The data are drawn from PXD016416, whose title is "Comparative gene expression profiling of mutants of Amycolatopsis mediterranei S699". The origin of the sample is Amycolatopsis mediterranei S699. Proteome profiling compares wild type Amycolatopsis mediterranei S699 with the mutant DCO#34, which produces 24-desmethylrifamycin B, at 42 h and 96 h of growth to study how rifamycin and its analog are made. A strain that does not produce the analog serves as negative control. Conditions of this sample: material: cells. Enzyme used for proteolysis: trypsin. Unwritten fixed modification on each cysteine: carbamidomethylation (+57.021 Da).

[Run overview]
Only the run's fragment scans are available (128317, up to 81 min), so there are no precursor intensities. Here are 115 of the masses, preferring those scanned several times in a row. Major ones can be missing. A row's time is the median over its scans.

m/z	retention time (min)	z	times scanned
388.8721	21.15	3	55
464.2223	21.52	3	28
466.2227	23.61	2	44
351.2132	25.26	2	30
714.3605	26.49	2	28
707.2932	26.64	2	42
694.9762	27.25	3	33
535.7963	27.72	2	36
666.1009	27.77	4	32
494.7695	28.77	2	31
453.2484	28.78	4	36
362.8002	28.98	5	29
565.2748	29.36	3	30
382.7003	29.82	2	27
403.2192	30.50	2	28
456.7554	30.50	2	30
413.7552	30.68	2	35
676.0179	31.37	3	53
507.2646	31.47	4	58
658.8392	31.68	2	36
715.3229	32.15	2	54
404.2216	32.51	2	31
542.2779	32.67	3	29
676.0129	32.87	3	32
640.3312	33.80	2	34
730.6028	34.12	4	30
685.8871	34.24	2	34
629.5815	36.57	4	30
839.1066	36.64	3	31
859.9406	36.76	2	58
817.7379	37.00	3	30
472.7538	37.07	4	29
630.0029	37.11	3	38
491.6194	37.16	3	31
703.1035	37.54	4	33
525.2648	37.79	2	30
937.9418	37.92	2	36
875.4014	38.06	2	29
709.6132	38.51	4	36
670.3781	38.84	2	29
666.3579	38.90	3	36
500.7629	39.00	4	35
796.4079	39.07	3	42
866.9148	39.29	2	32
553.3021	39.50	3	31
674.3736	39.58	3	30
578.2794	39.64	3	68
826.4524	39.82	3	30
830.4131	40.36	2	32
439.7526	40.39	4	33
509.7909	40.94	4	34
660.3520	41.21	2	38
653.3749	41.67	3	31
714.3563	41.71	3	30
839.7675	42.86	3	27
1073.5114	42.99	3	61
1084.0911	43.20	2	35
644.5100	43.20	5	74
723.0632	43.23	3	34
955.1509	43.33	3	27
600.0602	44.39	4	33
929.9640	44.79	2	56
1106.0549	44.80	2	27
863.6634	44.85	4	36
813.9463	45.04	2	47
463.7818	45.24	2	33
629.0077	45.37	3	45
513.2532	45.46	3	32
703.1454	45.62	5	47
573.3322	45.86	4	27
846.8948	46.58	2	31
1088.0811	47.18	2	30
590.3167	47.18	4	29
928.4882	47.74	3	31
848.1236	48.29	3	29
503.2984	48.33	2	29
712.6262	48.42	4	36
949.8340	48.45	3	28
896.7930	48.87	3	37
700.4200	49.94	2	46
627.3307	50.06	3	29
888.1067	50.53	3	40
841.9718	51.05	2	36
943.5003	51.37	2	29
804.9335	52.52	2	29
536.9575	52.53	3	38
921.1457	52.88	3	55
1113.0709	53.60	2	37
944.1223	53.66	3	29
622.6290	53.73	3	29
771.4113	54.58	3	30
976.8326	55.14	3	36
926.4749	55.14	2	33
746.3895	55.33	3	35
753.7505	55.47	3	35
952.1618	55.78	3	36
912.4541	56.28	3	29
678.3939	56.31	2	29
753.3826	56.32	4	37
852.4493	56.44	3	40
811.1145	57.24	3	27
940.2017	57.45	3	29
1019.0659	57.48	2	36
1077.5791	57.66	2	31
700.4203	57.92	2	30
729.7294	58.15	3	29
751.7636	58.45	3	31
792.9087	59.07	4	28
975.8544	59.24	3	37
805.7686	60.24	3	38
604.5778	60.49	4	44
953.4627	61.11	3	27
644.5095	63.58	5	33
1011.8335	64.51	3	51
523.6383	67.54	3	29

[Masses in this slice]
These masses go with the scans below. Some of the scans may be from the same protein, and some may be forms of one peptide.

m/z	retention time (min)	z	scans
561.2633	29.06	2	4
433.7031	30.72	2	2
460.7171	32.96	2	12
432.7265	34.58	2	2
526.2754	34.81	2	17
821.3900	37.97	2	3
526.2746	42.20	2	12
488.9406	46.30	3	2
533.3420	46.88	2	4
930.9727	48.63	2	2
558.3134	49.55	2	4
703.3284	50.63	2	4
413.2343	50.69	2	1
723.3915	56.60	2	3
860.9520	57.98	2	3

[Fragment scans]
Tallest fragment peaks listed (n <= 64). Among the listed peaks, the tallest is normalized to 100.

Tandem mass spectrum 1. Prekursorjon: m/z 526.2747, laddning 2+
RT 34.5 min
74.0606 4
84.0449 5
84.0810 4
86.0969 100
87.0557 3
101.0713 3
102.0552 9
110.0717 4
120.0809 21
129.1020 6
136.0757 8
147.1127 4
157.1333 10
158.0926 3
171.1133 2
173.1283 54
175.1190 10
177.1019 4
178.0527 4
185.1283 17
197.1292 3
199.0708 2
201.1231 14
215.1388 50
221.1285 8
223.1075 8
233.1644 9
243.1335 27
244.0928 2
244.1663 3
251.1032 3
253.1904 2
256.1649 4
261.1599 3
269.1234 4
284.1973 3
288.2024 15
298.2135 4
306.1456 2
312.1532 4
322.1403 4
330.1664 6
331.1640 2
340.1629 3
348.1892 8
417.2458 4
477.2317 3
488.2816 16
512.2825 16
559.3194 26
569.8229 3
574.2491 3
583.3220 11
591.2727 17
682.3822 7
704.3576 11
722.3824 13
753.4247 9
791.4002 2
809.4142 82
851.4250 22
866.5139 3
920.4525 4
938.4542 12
Possible sequences:
  LESYAAELR | firm
Source protein: Short-chain dehydrogenase/reductase (RAM_46940, A0A9R0P7K8)
Ion assignments:
84.0449 → imm E-18
86.0969 → imm L/I
102.0552 → imm E
136.0757 → imm Y
158.0926 → y1-17
175.1190 → y1
215.1388 → a2
223.1075 → int. SY-28
243.1335 → b2
251.1032 → int. SY
288.2024 → y2
306.1456 → int. YAA
312.1532 → b3-18
322.1403 → int. SYA
330.1664 → b3
417.2458 → y3
488.2816 → y4
559.3194 → y5
722.3824 → y6
791.4002 → y7-18
809.4142 → y7
920.4525 → y8-18
938.4542 → y8
Another precursor seems to contribute: LAIAVAPGNPK (2+), giving y1 147.1127, b2 185.1283, y2 244.1663, b3 298.2135, y5 512.2825, y6 583.3220, y8 753.4247, y9 866.5139

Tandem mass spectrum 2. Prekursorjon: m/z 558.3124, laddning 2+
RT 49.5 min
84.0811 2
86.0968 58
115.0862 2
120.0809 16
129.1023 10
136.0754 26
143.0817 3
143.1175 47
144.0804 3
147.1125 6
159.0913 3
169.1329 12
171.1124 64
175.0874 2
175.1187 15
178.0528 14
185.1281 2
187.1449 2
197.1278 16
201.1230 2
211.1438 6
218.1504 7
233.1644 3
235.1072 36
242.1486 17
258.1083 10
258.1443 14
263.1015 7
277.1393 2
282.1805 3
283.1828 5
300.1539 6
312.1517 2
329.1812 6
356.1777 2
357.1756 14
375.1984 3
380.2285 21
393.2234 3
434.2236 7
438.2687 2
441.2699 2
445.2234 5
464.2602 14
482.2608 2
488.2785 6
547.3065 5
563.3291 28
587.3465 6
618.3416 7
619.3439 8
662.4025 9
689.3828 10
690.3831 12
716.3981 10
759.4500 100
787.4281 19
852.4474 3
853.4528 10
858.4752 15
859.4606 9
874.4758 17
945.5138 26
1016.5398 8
Possible sequences:
  VAADPVVAAFR | firm
Source protein: Uncharacterized protein (RAM_26655, A0A9R0P038)
Ion assignments:
115.0862 → int. AA-28
120.0809 → imm F
143.0817 → int. AA
143.1175 → a2
169.1329 → int. PV-28
171.1124 → b2
175.1187 → y1
197.1278 → int. PV
242.1486 → b3
258.1083 → int. AAD
329.1812 → a4
357.1756 → b4
380.2285 → y7^2+
393.2234 → y3
438.2687 → int. PVVAA
464.2602 → y4
563.3291 → y5
662.4025 → y6
759.4500 → y7
874.4758 → y8
945.5138 → y9
Another precursor seems to contribute: DFYAALSEAK (2+), giving y1 147.1125, y2 218.1504, b2 263.1015, y4 434.2236, y5 547.3065, y6 618.3416, y7 689.3828, y8 852.4474

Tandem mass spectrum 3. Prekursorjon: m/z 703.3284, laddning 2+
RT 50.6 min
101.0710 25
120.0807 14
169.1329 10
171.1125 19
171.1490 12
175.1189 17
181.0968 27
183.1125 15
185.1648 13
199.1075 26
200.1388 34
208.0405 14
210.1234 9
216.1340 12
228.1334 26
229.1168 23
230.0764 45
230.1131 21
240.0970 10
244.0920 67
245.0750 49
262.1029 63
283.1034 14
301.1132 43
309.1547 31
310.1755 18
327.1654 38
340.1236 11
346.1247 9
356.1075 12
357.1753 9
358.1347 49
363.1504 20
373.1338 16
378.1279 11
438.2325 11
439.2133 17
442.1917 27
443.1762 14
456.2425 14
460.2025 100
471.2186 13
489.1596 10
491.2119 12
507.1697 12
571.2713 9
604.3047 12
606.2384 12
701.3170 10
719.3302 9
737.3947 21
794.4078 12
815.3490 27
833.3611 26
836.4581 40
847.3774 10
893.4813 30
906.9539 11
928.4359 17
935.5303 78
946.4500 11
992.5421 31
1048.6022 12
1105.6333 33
Possible sequences:
  QVVEFDDLPTQD | firm
Source protein: YCII-related domain-containing protein (RAM_10210, A0A9R0NTT3)
Ion assignments:
101.0710 → a1
120.0807 → imm F
171.1125 → int. PT-28
181.0968 → int. PT-18
199.1075 → int. PT
200.1388 → a2
210.1234 → b2-18
228.1334 → b2
229.1168 → int. VE
230.1131 → int. TQ
244.0920 → y2-18
245.0750 → y2-17
262.1029 → y2
309.1547 → int. PTQ-18
310.1755 → b3-17
327.1654 → int. PTQ
346.1247 → y3-17
363.1504 → y3
378.1279 → int. FDD
438.2325 → b4-18
439.2133 → b4-17
442.1917 → y4-18
443.1762 → y4-17
456.2425 → b4
460.2025 → y4
491.2119 → int. VEFD
507.1697 → int. EFDD
701.3170 → b6-17
815.3490 → b7-18
833.3611 → b7
928.4359 → b8-18
946.4500 → b8

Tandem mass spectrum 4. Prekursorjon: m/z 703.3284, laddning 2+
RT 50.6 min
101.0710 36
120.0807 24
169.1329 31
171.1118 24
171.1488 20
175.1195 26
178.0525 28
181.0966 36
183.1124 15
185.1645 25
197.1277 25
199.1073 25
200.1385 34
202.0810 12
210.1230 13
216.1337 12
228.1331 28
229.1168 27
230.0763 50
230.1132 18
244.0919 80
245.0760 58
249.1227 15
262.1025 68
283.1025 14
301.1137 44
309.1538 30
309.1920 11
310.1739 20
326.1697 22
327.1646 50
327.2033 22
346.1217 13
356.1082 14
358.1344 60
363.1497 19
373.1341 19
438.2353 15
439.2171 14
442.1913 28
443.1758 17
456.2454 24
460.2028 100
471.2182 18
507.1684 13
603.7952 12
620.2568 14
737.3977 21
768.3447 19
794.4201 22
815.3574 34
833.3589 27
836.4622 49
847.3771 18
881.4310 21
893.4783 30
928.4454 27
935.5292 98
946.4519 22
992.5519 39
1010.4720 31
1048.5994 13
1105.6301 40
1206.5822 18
The same precursor as scan 3 and at about the same time. Recurring here: scan 3's b2, b4, b7, b8, y2, y3 and y4.
Possible sequences:
  QVVEFDDLPTQD | firm
Source protein: YCII-related domain-containing protein (RAM_10210, A0A9R0NTT3)
Ion assignments:
101.0710 → a1
120.0807 → imm F
200.1385 → a2
210.1230 → b2-18
228.1331 → b2
244.0919 → y2-18
245.0760 → y2-17
262.1025 → y2
309.1538 → int. PTQ-18
309.1920 → b3-18
310.1739 → b3-17
326.1697 → int. DLP
327.1646 → int. PTQ
327.2033 → b3
346.1217 → y3-17
363.1497 → y3
438.2353 → b4-18
439.2171 → b4-17
442.1913 → y4-18
443.1758 → y4-17
456.2454 → b4
460.2028 → y4
507.1684 → int. EFDD
815.3574 → b7-18
833.3589 → b7
928.4454 → b8-18
946.4519 → b8

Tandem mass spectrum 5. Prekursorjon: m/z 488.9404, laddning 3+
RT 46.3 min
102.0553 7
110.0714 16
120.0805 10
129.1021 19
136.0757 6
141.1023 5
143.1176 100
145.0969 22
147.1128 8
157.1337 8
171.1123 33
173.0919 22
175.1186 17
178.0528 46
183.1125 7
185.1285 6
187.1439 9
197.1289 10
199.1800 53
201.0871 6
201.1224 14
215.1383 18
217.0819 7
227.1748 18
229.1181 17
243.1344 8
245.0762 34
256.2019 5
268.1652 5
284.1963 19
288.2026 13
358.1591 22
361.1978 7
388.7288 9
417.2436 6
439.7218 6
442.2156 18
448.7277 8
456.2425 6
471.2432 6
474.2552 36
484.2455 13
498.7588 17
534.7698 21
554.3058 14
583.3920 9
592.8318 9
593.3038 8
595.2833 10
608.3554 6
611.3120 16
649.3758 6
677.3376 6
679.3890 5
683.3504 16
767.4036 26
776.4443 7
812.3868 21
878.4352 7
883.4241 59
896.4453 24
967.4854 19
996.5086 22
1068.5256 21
Possible sequences:
  GILITAEGVHPTEK | firm
Source protein: YCII-related domain-containing protein (RAM_10210, A0A9R0NTT3)
Ion assignments:
102.0553 → imm E
110.0714 → imm H
129.1021 → y1-18
143.1176 → a2
147.1128 → y1
171.1123 → b2
229.1181 → y4-17^2+
256.2019 → a3
284.1963 → b3
439.7218 → y8-18^2+
448.7277 → y8^2+
456.2425 → y4-18
474.2552 → y4
484.2455 → y9^2+
534.7698 → y10^2+
593.3038 → y5-18
611.3120 → y5
767.4036 → y7
878.4352 → y8-18
896.4453 → y8
967.4854 → y9
1068.5256 → y10
Another precursor seems to contribute: IDELIAEEHELR (3+), giving y1 175.1186, y2 288.2026, b3 358.1591, y3 417.2436, b4 471.2432, y4 554.3058, y5 683.3504, y6 812.3868, y7 883.4241, y8 996.5086

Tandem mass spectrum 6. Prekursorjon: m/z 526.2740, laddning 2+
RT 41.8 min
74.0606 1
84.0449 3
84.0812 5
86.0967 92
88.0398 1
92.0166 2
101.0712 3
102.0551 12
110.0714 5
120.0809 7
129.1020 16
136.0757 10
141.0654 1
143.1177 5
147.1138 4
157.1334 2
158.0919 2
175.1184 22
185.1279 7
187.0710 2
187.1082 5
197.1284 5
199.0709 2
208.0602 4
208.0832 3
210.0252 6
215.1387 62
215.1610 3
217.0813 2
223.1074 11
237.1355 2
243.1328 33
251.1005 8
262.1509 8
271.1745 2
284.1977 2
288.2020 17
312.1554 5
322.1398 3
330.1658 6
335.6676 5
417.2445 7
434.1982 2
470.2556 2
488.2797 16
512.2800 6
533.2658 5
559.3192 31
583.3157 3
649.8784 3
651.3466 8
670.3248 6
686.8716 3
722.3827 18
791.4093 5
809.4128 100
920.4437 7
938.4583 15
The same precursor as scan 1, but 7 min later. Shared peaks include scan 1's y1, y2, y3, y4, y5, y6, y7 and y8.
Possible sequences:
  LESYAAELR | firm
Source protein: Short-chain dehydrogenase/reductase (RAM_46940, A0A9R0P7K8)
Ion assignments:
84.0449 → imm E-18
86.0967 → imm L/I
102.0551 → imm E
136.0757 → imm Y
158.0919 → y1-17
175.1184 → y1
199.0709 → int. ES-18
215.1387 → a2
217.0813 → int. ES
223.1074 → int. SY-28
243.1328 → b2
251.1005 → int. SY
271.1745 → y2-17
288.2020 → y2
312.1554 → b3-18
322.1398 → int. SYA
330.1658 → b3
417.2445 → y3
488.2797 → y4
559.3192 → y5
722.3827 → y6
791.4093 → y7-18
809.4128 → y7
920.4437 → y8-18
938.4583 → y8

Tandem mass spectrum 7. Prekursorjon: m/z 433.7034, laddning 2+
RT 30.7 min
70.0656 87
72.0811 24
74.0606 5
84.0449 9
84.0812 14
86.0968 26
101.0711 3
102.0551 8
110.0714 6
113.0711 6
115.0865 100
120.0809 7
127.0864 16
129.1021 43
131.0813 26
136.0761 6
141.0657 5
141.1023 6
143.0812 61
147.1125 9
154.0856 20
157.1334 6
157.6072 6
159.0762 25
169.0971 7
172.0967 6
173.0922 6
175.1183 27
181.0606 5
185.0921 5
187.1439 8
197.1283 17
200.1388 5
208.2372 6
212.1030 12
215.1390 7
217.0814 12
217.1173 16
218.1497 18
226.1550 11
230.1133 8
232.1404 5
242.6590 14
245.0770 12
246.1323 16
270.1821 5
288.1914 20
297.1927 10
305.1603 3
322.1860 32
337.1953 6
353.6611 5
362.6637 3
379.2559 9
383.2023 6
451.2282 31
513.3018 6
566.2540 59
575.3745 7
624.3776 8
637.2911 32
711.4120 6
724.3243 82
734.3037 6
Possible sequences:
  AASADEFR | firm
Source protein: Uncharacterized protein (RAM_26655, A0A9R0P038)
Ion assignments:
84.0449 → imm E-18
102.0551 → imm E
115.0865 → a2
120.0809 → imm F
131.0813 → int. AS-28
141.0657 → int. AS-18
143.0812 → b2
159.0762 → int. AS
175.1183 → y1
212.1030 → b3-18
217.0814 → int. DE-28
230.1133 → b3
245.0770 → int. DE
305.1603 → y2-17
322.1860 → y2
353.6611 → y6-18^2+
362.6637 → y6^2+
451.2282 → y3
566.2540 → y4
637.2911 → y5
724.3243 → y6

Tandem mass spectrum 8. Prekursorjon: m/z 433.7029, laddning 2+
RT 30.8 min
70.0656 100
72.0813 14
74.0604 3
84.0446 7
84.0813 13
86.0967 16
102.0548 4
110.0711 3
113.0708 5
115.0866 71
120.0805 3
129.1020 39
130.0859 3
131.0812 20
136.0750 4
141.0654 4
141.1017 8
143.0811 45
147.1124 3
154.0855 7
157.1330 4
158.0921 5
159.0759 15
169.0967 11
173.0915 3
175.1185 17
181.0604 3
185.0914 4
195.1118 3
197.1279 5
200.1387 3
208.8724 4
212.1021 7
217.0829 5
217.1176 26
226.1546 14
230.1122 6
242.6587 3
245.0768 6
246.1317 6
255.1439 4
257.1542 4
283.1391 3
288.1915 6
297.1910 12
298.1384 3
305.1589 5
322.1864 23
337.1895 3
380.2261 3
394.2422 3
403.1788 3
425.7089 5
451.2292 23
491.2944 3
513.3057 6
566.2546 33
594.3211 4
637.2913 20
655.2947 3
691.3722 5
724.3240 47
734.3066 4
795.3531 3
Same precursor as scan 7 and at about the same time. The peaks in common include that scan's b2, b3, y1, y2, y3, y4, y5 and y6.
Possible sequences:
  AASADEFR | firm
Source protein: Uncharacterized protein (RAM_26655, A0A9R0P038)
Ion assignments:
84.0446 → imm E-18
102.0548 → imm E
115.0866 → a2
120.0805 → imm F
131.0812 → int. AS-28
141.0654 → int. AS-18
143.0811 → b2
158.0921 → y1-17
159.0759 → int. AS
175.1185 → y1
212.1021 → b3-18
217.0829 → int. DE-28
230.1122 → b3
245.0768 → int. DE
283.1391 → b4-18
305.1589 → y2-17
322.1864 → y2
451.2292 → y3
566.2546 → y4
637.2913 → y5
724.3240 → y6
795.3531 → y7

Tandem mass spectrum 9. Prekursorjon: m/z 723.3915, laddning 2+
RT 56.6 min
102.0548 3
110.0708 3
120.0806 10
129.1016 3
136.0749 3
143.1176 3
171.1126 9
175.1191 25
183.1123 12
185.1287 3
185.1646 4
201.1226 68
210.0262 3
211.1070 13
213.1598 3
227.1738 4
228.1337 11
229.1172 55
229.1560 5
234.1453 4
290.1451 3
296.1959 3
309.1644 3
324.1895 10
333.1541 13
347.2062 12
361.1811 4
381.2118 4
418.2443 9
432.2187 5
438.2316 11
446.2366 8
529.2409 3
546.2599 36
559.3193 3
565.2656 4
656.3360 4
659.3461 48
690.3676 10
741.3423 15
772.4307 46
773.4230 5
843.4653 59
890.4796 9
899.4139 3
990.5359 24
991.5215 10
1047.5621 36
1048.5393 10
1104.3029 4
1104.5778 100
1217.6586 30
Possible sequences:
  EVIGGFALINAADR | firm
Source protein: YCII-related domain-containing protein (RAM_10210, A0A9R0NTT3)
Ion assignments:
102.0548 → a1
120.0806 → imm F
143.1176 → int. IG-28
171.1126 → int. IG
175.1191 → y1
185.1287 → int. AL
185.1646 → int. VI-28
201.1226 → a2
211.1070 → b2-18
213.1598 → int. VI
227.1738 → int. LI
228.1337 → int. IN
229.1172 → b2
290.1451 → y2
324.1895 → b3-18
333.1541 → int. GGFA
361.1811 → y3
381.2118 → b4-18
432.2187 → y4
438.2316 → b5-18
529.2409 → y5-17
546.2599 → y5
656.3360 → b7-18
659.3461 → y6
772.4307 → y7
843.4653 → y8
990.5359 → y9
1047.5621 → y10
1104.5778 → y11
1217.6586 → y12

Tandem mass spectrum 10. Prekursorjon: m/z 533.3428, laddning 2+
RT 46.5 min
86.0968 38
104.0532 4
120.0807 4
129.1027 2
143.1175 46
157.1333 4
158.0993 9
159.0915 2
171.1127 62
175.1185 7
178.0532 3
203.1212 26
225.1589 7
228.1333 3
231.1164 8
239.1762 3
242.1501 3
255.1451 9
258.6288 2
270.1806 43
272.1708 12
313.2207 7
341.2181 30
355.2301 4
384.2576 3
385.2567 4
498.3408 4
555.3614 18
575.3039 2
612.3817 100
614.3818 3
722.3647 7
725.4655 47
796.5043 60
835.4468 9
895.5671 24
Possible sequences:
  AVVAIGGLLPR | firm
Source protein: Short-chain dehydrogenase/reductase (RAM_46940, A0A9R0P7K8)
Ion assignments:
86.0968 → imm L/I
143.1175 → a2
171.1127 → b2
175.1185 → y1
228.1333 → int. IGG
242.1501 → int. AIG
255.1451 → y2-17
270.1806 → b3
272.1708 → y2
313.2207 → a4
341.2181 → b4
385.2567 → y3
498.3408 → y4
555.3614 → y5
612.3817 → y6
725.4655 → y7
796.5043 → y8
895.5671 → y9

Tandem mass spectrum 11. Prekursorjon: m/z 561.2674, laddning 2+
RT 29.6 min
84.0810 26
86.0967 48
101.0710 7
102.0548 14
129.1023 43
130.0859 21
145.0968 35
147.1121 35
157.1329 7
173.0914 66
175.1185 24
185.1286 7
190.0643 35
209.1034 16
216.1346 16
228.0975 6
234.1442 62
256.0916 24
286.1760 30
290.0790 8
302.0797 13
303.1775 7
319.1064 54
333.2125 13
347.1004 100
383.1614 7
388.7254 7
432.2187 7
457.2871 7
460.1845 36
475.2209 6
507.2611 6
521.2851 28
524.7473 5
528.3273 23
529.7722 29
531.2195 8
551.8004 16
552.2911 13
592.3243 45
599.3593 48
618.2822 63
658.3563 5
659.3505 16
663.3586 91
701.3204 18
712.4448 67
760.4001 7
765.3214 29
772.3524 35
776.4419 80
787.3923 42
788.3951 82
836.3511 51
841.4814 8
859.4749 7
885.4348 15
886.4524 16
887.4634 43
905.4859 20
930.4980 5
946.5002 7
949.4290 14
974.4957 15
Possible sequences:
  TALAM[+15.9949]GEEAGR | firm
Source protein: Uncharacterized protein (RAM_26655, A0A9R0P038)
Ion assignments:
86.0967 → imm L/I
102.0548 → imm E
145.0968 → a2
173.0914 → b2
175.1185 → y1
286.1760 → b3
303.1775 → y3
383.1614 → y7^2+
432.2187 → y4
475.2209 → y9^2+
618.2822 → y6
701.3204 → y7-64
765.3214 → y7
772.3524 → y8-64
836.3511 → y8
885.4348 → y9-64
949.4290 → y9

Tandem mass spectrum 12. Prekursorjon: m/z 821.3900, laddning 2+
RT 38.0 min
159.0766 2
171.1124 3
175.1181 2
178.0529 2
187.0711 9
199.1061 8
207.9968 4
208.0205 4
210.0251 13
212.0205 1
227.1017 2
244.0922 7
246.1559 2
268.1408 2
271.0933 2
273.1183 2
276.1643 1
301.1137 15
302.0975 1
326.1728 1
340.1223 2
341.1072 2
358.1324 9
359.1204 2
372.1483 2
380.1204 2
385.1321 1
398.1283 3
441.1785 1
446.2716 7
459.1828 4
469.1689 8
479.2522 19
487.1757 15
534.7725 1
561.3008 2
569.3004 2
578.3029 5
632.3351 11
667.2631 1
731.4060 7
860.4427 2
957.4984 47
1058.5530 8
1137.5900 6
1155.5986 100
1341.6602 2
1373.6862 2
Possible sequences:
  DAGGGEPTPEVADTVAR | firm
Source protein: Uncharacterized protein (RAM_26655, A0A9R0P038)
Ion assignments:
159.0766 → a2
171.1124 → int. VA
175.1181 → y1
187.0711 → b2
199.1061 → int. PT
227.1017 → int. EP
244.0922 → b3
246.1559 → y2
273.1183 → a4
301.1137 → b4
326.1728 → int. PEV
340.1223 → b5-18
358.1324 → b5
446.2716 → y4
459.1828 → a6
469.1689 → b6-18
479.2522 → y9^2+
487.1757 → b6
561.3008 → y5
569.3004 → y11-18^2+
578.3029 → y11^2+
632.3351 → y6
667.2631 → b8-18
731.4060 → y7
860.4427 → y8
957.4984 → y9
1058.5530 → y10
1137.5900 → y11-18
1155.5986 → y11
1341.6602 → y13

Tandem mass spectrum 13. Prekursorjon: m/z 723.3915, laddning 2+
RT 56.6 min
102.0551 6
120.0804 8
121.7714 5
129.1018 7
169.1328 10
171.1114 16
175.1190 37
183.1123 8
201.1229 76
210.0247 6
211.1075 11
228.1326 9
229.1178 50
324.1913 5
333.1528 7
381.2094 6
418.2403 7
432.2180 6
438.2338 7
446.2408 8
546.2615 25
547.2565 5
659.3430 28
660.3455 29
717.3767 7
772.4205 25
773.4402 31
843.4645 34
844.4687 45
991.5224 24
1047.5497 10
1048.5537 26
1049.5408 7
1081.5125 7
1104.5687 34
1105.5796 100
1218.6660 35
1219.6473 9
Same precursor as scan 9 and at about the same time. Shared peaks include that scan's y1, y4, y5, y6, y7, y8, y10 and y11.
Possible sequences:
  EVIGGFALINAADR | firm
Source protein: YCII-related domain-containing protein (RAM_10210, A0A9R0NTT3)
Ion assignments:
102.0551 → a1
120.0804 → imm F
171.1114 → int. IG
175.1190 → y1
201.1229 → a2
211.1075 → b2-18
228.1326 → int. IN
229.1178 → b2
324.1913 → b3-18
333.1528 → int. GGFA
381.2094 → b4-18
432.2180 → y4
438.2338 → b5-18
546.2615 → y5
659.3430 → y6
772.4205 → y7
843.4645 → y8
1047.5497 → y10
1104.5687 → y11

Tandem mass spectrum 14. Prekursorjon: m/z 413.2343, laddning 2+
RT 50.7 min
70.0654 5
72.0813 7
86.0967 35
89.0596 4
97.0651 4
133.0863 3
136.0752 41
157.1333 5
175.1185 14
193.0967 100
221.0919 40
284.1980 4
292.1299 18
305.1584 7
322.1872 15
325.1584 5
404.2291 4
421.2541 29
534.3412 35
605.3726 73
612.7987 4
Possible sequences:
  GYALVFR | firm
Source protein: Uncharacterized protein (RAM_26655, A0A9R0P038)
Ion assignments:
72.0813 → imm V
86.0967 → imm L/I
136.0752 → imm Y
175.1185 → y1
193.0967 → a2
221.0919 → b2
284.1980 → int. ALV
292.1299 → b3
305.1584 → y2-17
322.1872 → y2
404.2291 → precursor-18^2+
421.2541 → y3
534.3412 → y4
605.3726 → y5

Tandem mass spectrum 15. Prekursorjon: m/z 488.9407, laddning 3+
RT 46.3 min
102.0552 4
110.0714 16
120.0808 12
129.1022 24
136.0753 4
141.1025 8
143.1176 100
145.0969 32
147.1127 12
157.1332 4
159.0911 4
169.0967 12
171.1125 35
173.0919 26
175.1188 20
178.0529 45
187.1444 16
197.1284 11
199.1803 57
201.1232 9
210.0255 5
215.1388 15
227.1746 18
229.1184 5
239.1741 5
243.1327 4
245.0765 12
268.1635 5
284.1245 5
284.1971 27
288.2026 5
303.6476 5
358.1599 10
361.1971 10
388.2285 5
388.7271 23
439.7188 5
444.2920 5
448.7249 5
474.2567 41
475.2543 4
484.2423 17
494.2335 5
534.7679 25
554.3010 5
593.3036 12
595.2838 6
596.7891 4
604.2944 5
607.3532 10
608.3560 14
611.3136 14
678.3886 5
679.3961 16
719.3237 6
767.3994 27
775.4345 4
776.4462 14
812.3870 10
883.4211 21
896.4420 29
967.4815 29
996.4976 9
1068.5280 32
Same precursor as scan 5 and at about the same time. Shared peaks include that scan's y5, y7, y8, y8^2+, y9, y9^2+, y10 and y10^2+.
Possible sequences:
  GILITAEGVHPTEK | firm
Source protein: YCII-related domain-containing protein (RAM_10210, A0A9R0NTT3)
Ion assignments:
102.0552 → imm E
110.0714 → imm H
129.1022 → y1-18
143.1176 → a2
145.0969 → int. TA-28
147.1127 → y1
171.1125 → b2
173.0919 → int. TA
187.1444 → int. IT-28
197.1284 → int. IT-18
199.1803 → int. IL-28
215.1388 → int. IT
227.1746 → int. IL
229.1184 → y4-17^2+
284.1971 → b3
439.7188 → y8-18^2+
448.7249 → y8^2+
474.2567 → y4
484.2423 → y9^2+
534.7679 → y10^2+
593.3036 → y5-18
611.3136 → y5
767.3994 → y7
896.4420 → y8
967.4815 → y9
1068.5280 → y10
Another precursor seems to contribute: IDELIAEEHELR (3+), giving y1 175.1188, y2 288.2026, b3 358.1599, y4 554.3010, y6 812.3870, y7 883.4211

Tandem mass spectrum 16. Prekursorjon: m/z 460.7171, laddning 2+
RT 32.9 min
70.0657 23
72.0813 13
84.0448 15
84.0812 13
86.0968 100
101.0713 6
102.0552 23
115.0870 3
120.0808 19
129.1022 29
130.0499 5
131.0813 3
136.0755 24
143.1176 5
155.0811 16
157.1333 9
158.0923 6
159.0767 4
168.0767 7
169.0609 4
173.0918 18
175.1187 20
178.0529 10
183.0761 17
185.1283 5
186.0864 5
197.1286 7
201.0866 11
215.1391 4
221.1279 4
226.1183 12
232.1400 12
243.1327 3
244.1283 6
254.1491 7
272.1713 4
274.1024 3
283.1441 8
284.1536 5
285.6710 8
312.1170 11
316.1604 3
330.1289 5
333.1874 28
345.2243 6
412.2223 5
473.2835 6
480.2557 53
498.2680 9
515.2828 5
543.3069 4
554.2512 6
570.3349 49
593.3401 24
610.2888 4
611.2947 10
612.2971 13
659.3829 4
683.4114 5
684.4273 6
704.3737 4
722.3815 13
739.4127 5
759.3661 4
Possible sequences:
  KDSGM[+15.9949]PGGR | speculative
Source protein: Uncharacterized protein (RAM_37320, A0A9R0P419), if the peptide is right
Ion assignments:
70.0657 → imm P
84.0812 → imm K-17
158.0923 → y1-17
175.1187 → y1
226.1183 → b2-18
232.1400 → y2
244.1283 → b2

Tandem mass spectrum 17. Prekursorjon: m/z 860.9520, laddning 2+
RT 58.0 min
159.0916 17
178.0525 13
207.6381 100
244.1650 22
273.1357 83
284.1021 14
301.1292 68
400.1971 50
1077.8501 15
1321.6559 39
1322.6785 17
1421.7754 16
Possible sequences:
  NWVTSFTEGIAASLPK | tentative
Source protein: Short-chain dehydrogenase/reductase (RAM_46940, A0A9R0P7K8), if the peptide is right
Ion assignments:
159.0916 → imm W
244.1650 → y2
273.1357 → a2
284.1021 → b2-17
301.1292 → b2
400.1971 → b3

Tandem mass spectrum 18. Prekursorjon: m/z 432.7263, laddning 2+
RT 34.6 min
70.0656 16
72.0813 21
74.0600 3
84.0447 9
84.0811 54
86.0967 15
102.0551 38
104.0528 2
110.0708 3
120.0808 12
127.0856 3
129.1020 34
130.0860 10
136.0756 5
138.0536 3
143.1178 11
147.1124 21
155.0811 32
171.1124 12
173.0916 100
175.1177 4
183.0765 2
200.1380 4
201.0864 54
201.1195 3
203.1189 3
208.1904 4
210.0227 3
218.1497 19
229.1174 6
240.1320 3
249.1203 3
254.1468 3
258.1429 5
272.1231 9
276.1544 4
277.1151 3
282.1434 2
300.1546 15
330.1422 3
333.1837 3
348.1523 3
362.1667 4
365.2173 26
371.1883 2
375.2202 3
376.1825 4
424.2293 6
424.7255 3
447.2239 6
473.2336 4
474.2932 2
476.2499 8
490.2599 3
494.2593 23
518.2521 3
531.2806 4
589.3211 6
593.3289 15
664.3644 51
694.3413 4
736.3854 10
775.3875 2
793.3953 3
Possible sequences:
  AEAVEFAK | firm
Source protein: YCII-related domain-containing protein (RAM_10210, A0A9R0NTT3)
Ion assignments:
72.0813 → imm V
84.0447 → imm E-18
84.0811 → imm K-17
102.0551 → imm E
120.0808 → imm F
129.1020 → y1-18
130.0860 → y1-17
143.1178 → int. AV-28
147.1124 → y1
171.1124 → int. AV
173.0916 → a2
183.0765 → b2-18
200.1380 → y2-18
201.0864 → b2
218.1497 → y2
229.1174 → int. VE
249.1203 → int. EF-28
272.1231 → b3
277.1151 → int. EF
282.1434 → int. EAV-18
300.1546 → int. EAV
330.1422 → int. EFA-18
348.1523 → int. EFA
365.2173 → y3
371.1883 → b4
376.1825 → int. VEF
447.2239 → int. AVEF
476.2499 → y4-18
494.2593 → y4
593.3289 → y5
664.3644 → y6

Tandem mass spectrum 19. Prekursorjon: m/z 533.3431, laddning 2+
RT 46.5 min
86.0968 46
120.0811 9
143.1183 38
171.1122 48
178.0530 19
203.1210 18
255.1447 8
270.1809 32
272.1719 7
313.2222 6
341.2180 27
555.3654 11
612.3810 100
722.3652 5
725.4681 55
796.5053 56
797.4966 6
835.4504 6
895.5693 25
Same precursor as scan 10 and at about the same time. The peaks in common include scan 10's b3, b4, y2, y5, y6, y7, y8 and y9.
Possible sequences:
  AVVAIGGLLPR | firm
Source protein: Short-chain dehydrogenase/reductase (RAM_46940, A0A9R0P7K8)
Ion assignments:
86.0968 → imm L/I
143.1183 → a2
171.1122 → b2
255.1447 → y2-17
270.1809 → b3
272.1719 → y2
313.2222 → a4
341.2180 → b4
555.3654 → y5
612.3810 → y6
725.4681 → y7
796.5053 → y8
895.5693 → y9

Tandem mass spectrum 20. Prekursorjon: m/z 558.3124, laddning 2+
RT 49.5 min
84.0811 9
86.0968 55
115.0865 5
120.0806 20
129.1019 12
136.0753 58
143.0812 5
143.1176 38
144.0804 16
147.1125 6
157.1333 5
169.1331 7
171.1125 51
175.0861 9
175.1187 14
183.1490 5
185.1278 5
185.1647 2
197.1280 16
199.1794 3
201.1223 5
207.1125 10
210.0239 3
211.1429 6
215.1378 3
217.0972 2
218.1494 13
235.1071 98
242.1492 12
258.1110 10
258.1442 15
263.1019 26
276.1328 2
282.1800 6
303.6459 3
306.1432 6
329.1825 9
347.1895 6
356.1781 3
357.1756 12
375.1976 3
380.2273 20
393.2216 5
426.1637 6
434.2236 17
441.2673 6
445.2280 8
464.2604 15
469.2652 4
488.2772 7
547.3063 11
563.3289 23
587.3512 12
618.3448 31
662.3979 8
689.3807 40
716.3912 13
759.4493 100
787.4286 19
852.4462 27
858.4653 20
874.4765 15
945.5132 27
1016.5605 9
The same precursor as scan 2 and at about the same time. The peaks in common include scan 2's y3, y4, y5, y6, y7, y7^2+, y8 and y9.
Possible sequences:
  VAADPVVAAFR | firm
Source protein: Uncharacterized protein (RAM_26655, A0A9R0P038)
Ion assignments:
120.0806 → imm F
143.1176 → a2
171.1125 → b2
175.1187 → y1
242.1492 → b3
329.1825 → a4
357.1756 → b4
380.2273 → y7^2+
393.2216 → y3
464.2604 → y4
563.3289 → y5
662.3979 → y6
759.4493 → y7
874.4765 → y8
945.5132 → y9
Another precursor seems to contribute: DFYAALSEAK (2+), giving y1 147.1125, y2 218.1494, b2 263.1019, y3 347.1895, b3 426.1637, y4 434.2236, y5 547.3063, y6 618.3448, y7 689.3807, y8 852.4462

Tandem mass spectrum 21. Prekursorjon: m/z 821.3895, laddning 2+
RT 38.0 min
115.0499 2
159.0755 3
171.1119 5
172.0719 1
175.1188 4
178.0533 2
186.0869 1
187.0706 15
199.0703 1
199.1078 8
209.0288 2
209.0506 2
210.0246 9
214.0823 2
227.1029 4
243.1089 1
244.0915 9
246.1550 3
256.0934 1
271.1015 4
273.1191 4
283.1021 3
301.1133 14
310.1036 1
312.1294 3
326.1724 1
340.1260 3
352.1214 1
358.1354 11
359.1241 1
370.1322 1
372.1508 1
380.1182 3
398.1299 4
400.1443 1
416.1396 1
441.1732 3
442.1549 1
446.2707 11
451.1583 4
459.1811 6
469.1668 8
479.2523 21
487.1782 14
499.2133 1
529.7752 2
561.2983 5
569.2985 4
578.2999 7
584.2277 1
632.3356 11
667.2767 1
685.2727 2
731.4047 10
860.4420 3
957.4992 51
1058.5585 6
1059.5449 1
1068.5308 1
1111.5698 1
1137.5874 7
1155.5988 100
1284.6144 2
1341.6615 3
The same precursor as scan 12 and at about the same time. The peaks in common include that scan's y7, y8, y9, y9^2+, y10, y11, y11^2+ and y13.
Possible sequences:
  DAGGGEPTPEVADTVAR | firm
Source protein: Uncharacterized protein (RAM_26655, A0A9R0P038)
Ion assignments:
115.0499 → int. GG
159.0755 → a2
171.1119 → int. VA
172.0719 → int. GGG
175.1188 → y1
186.0869 → int. AGG
187.0706 → b2
199.1078 → int. PT
227.1029 → int. EP
243.1089 → int. AGGG
244.0915 → b3
246.1550 → y2
273.1191 → a4
283.1021 → b4-18
301.1133 → b4
326.1724 → int. PEV
340.1260 → b5-18
358.1354 → b5
446.2707 → y4
459.1811 → a6
469.1668 → b6-18
479.2523 → y9^2+
487.1782 → b6
529.7752 → y10^2+
561.2983 → y5
569.2985 → y11-18^2+
578.2999 → y11^2+
584.2277 → b7
632.3356 → y6
685.2727 → b8
731.4047 → y7
860.4420 → y8
957.4992 → y9
1058.5585 → y10
1137.5874 → y11-18
1155.5988 → y11
1341.6615 → y13

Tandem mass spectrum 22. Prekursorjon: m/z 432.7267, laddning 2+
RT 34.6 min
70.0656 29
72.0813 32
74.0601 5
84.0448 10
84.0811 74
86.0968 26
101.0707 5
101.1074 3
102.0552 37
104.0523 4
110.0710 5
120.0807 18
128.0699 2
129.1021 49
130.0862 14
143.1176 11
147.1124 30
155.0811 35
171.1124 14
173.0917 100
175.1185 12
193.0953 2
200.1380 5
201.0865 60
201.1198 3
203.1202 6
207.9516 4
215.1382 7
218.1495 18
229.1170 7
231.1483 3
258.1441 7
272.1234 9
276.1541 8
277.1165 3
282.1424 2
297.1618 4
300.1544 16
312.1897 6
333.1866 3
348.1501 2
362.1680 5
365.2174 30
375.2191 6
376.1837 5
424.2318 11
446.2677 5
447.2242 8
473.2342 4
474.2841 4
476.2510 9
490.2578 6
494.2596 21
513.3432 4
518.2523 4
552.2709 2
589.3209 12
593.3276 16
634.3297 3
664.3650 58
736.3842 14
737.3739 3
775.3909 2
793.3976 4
Same precursor as scan 18 and at about the same time. Recurring here: that scan's b2, b3, y1, y2, y3, y4, y5 and y6.
Possible sequences:
  AEAVEFAK | firm
Source protein: YCII-related domain-containing protein (RAM_10210, A0A9R0NTT3)
Ion assignments:
72.0813 → imm V
84.0448 → imm E-18
84.0811 → imm K-17
101.1074 → imm K
102.0552 → imm E
120.0807 → imm F
129.1021 → y1-18
130.0862 → y1-17
143.1176 → int. AV-28
147.1124 → y1
171.1124 → int. AV
173.0917 → a2
200.1380 → y2-18
201.0865 → b2
201.1198 → y2-17
218.1495 → y2
229.1170 → int. VE
272.1234 → b3
277.1165 → int. EF
282.1424 → int. EAV-18
300.1544 → int. EAV
365.2174 → y3
376.1837 → int. VEF
447.2242 → int. AVEF
476.2510 → y4-18
494.2596 → y4
593.3276 → y5
664.3650 → y6
775.3909 → y7-18

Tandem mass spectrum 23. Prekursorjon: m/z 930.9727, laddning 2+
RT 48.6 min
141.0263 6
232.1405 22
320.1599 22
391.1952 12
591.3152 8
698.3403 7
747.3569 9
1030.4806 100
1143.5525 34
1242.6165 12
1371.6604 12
Possible sequences:
  YGVAVEVLPADLSEADGR | good
Source protein: Short-chain dehydrogenase/reductase (RAM_46940, A0A9R0P7K8)
Ion assignments:
232.1405 → y2
320.1599 → b3
391.1952 → b4
747.3569 → y7
1030.4806 → y10
1143.5525 → y11
1242.6165 → y12
1371.6604 → y13

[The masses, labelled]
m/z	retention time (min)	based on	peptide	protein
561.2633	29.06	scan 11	TALAM[+15.9949]GEEAGR	Uncharacterized protein (A0A9R0P038)
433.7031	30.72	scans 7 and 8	AASADEFR	Uncharacterized protein (A0A9R0P038)
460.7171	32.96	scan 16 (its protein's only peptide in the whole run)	KDSGM[+15.9949]PGGR (only a guess)	Uncharacterized protein (A0A9R0P419), if the peptide is right (rests on one peptide)
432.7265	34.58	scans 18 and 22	AEAVEFAK	YCII-related domain-containing protein (A0A9R0NTT3)
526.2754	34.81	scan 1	LESYAAELR	Short-chain dehydrogenase/reductase (A0A9R0P7K8)
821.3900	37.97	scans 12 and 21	DAGGGEPTPEVADTVAR	Uncharacterized protein (A0A9R0P038)
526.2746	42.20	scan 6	LESYAAELR	Short-chain dehydrogenase/reductase (A0A9R0P7K8)
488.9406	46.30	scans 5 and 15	GILITAEGVHPTEK	YCII-related domain-containing protein (A0A9R0NTT3)
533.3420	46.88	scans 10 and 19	AVVAIGGLLPR	Short-chain dehydrogenase/reductase (A0A9R0P7K8)
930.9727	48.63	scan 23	YGVAVEVLPADLSEADGR	Short-chain dehydrogenase/reductase (A0A9R0P7K8)
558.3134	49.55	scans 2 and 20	VAADPVVAAFR	Uncharacterized protein (A0A9R0P038)
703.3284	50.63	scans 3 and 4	QVVEFDDLPTQD	YCII-related domain-containing protein (A0A9R0NTT3)
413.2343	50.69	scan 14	GYALVFR	Uncharacterized protein (A0A9R0P038)
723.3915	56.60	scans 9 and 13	EVIGGFALINAADR	YCII-related domain-containing protein (A0A9R0NTT3)
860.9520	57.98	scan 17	NWVTSFTEGIAASLPK (uncertain)	Short-chain dehydrogenase/reductase (A0A9R0P7K8), if the peptide is right

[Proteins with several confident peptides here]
- Scans 1, 6, 10, 19 and 23: 3 peptides of Short-chain dehydrogenase/reductase (RAM_46940, A0A9R0P7K8). These scans cover residues 43-51, 54-71 and 233-243 of its 259 residues. Scan 17 may belong here too.
- Scans 2, 7, 8, 11, 12, 14, 20 and 21: 5 peptides of Uncharacterized protein (RAM_26655, A0A9R0P038). These scans cover residues 2-16 and 19-57 of its 158 residues.
- Scans 3, 4, 5, 9, 13, 15, 18 and 22: 4 peptides of YCII-related domain-containing protein (RAM_10210, A0A9R0NTT3). These scans cover residues 34-47, 71-92 and 108-119 of its 119 residues.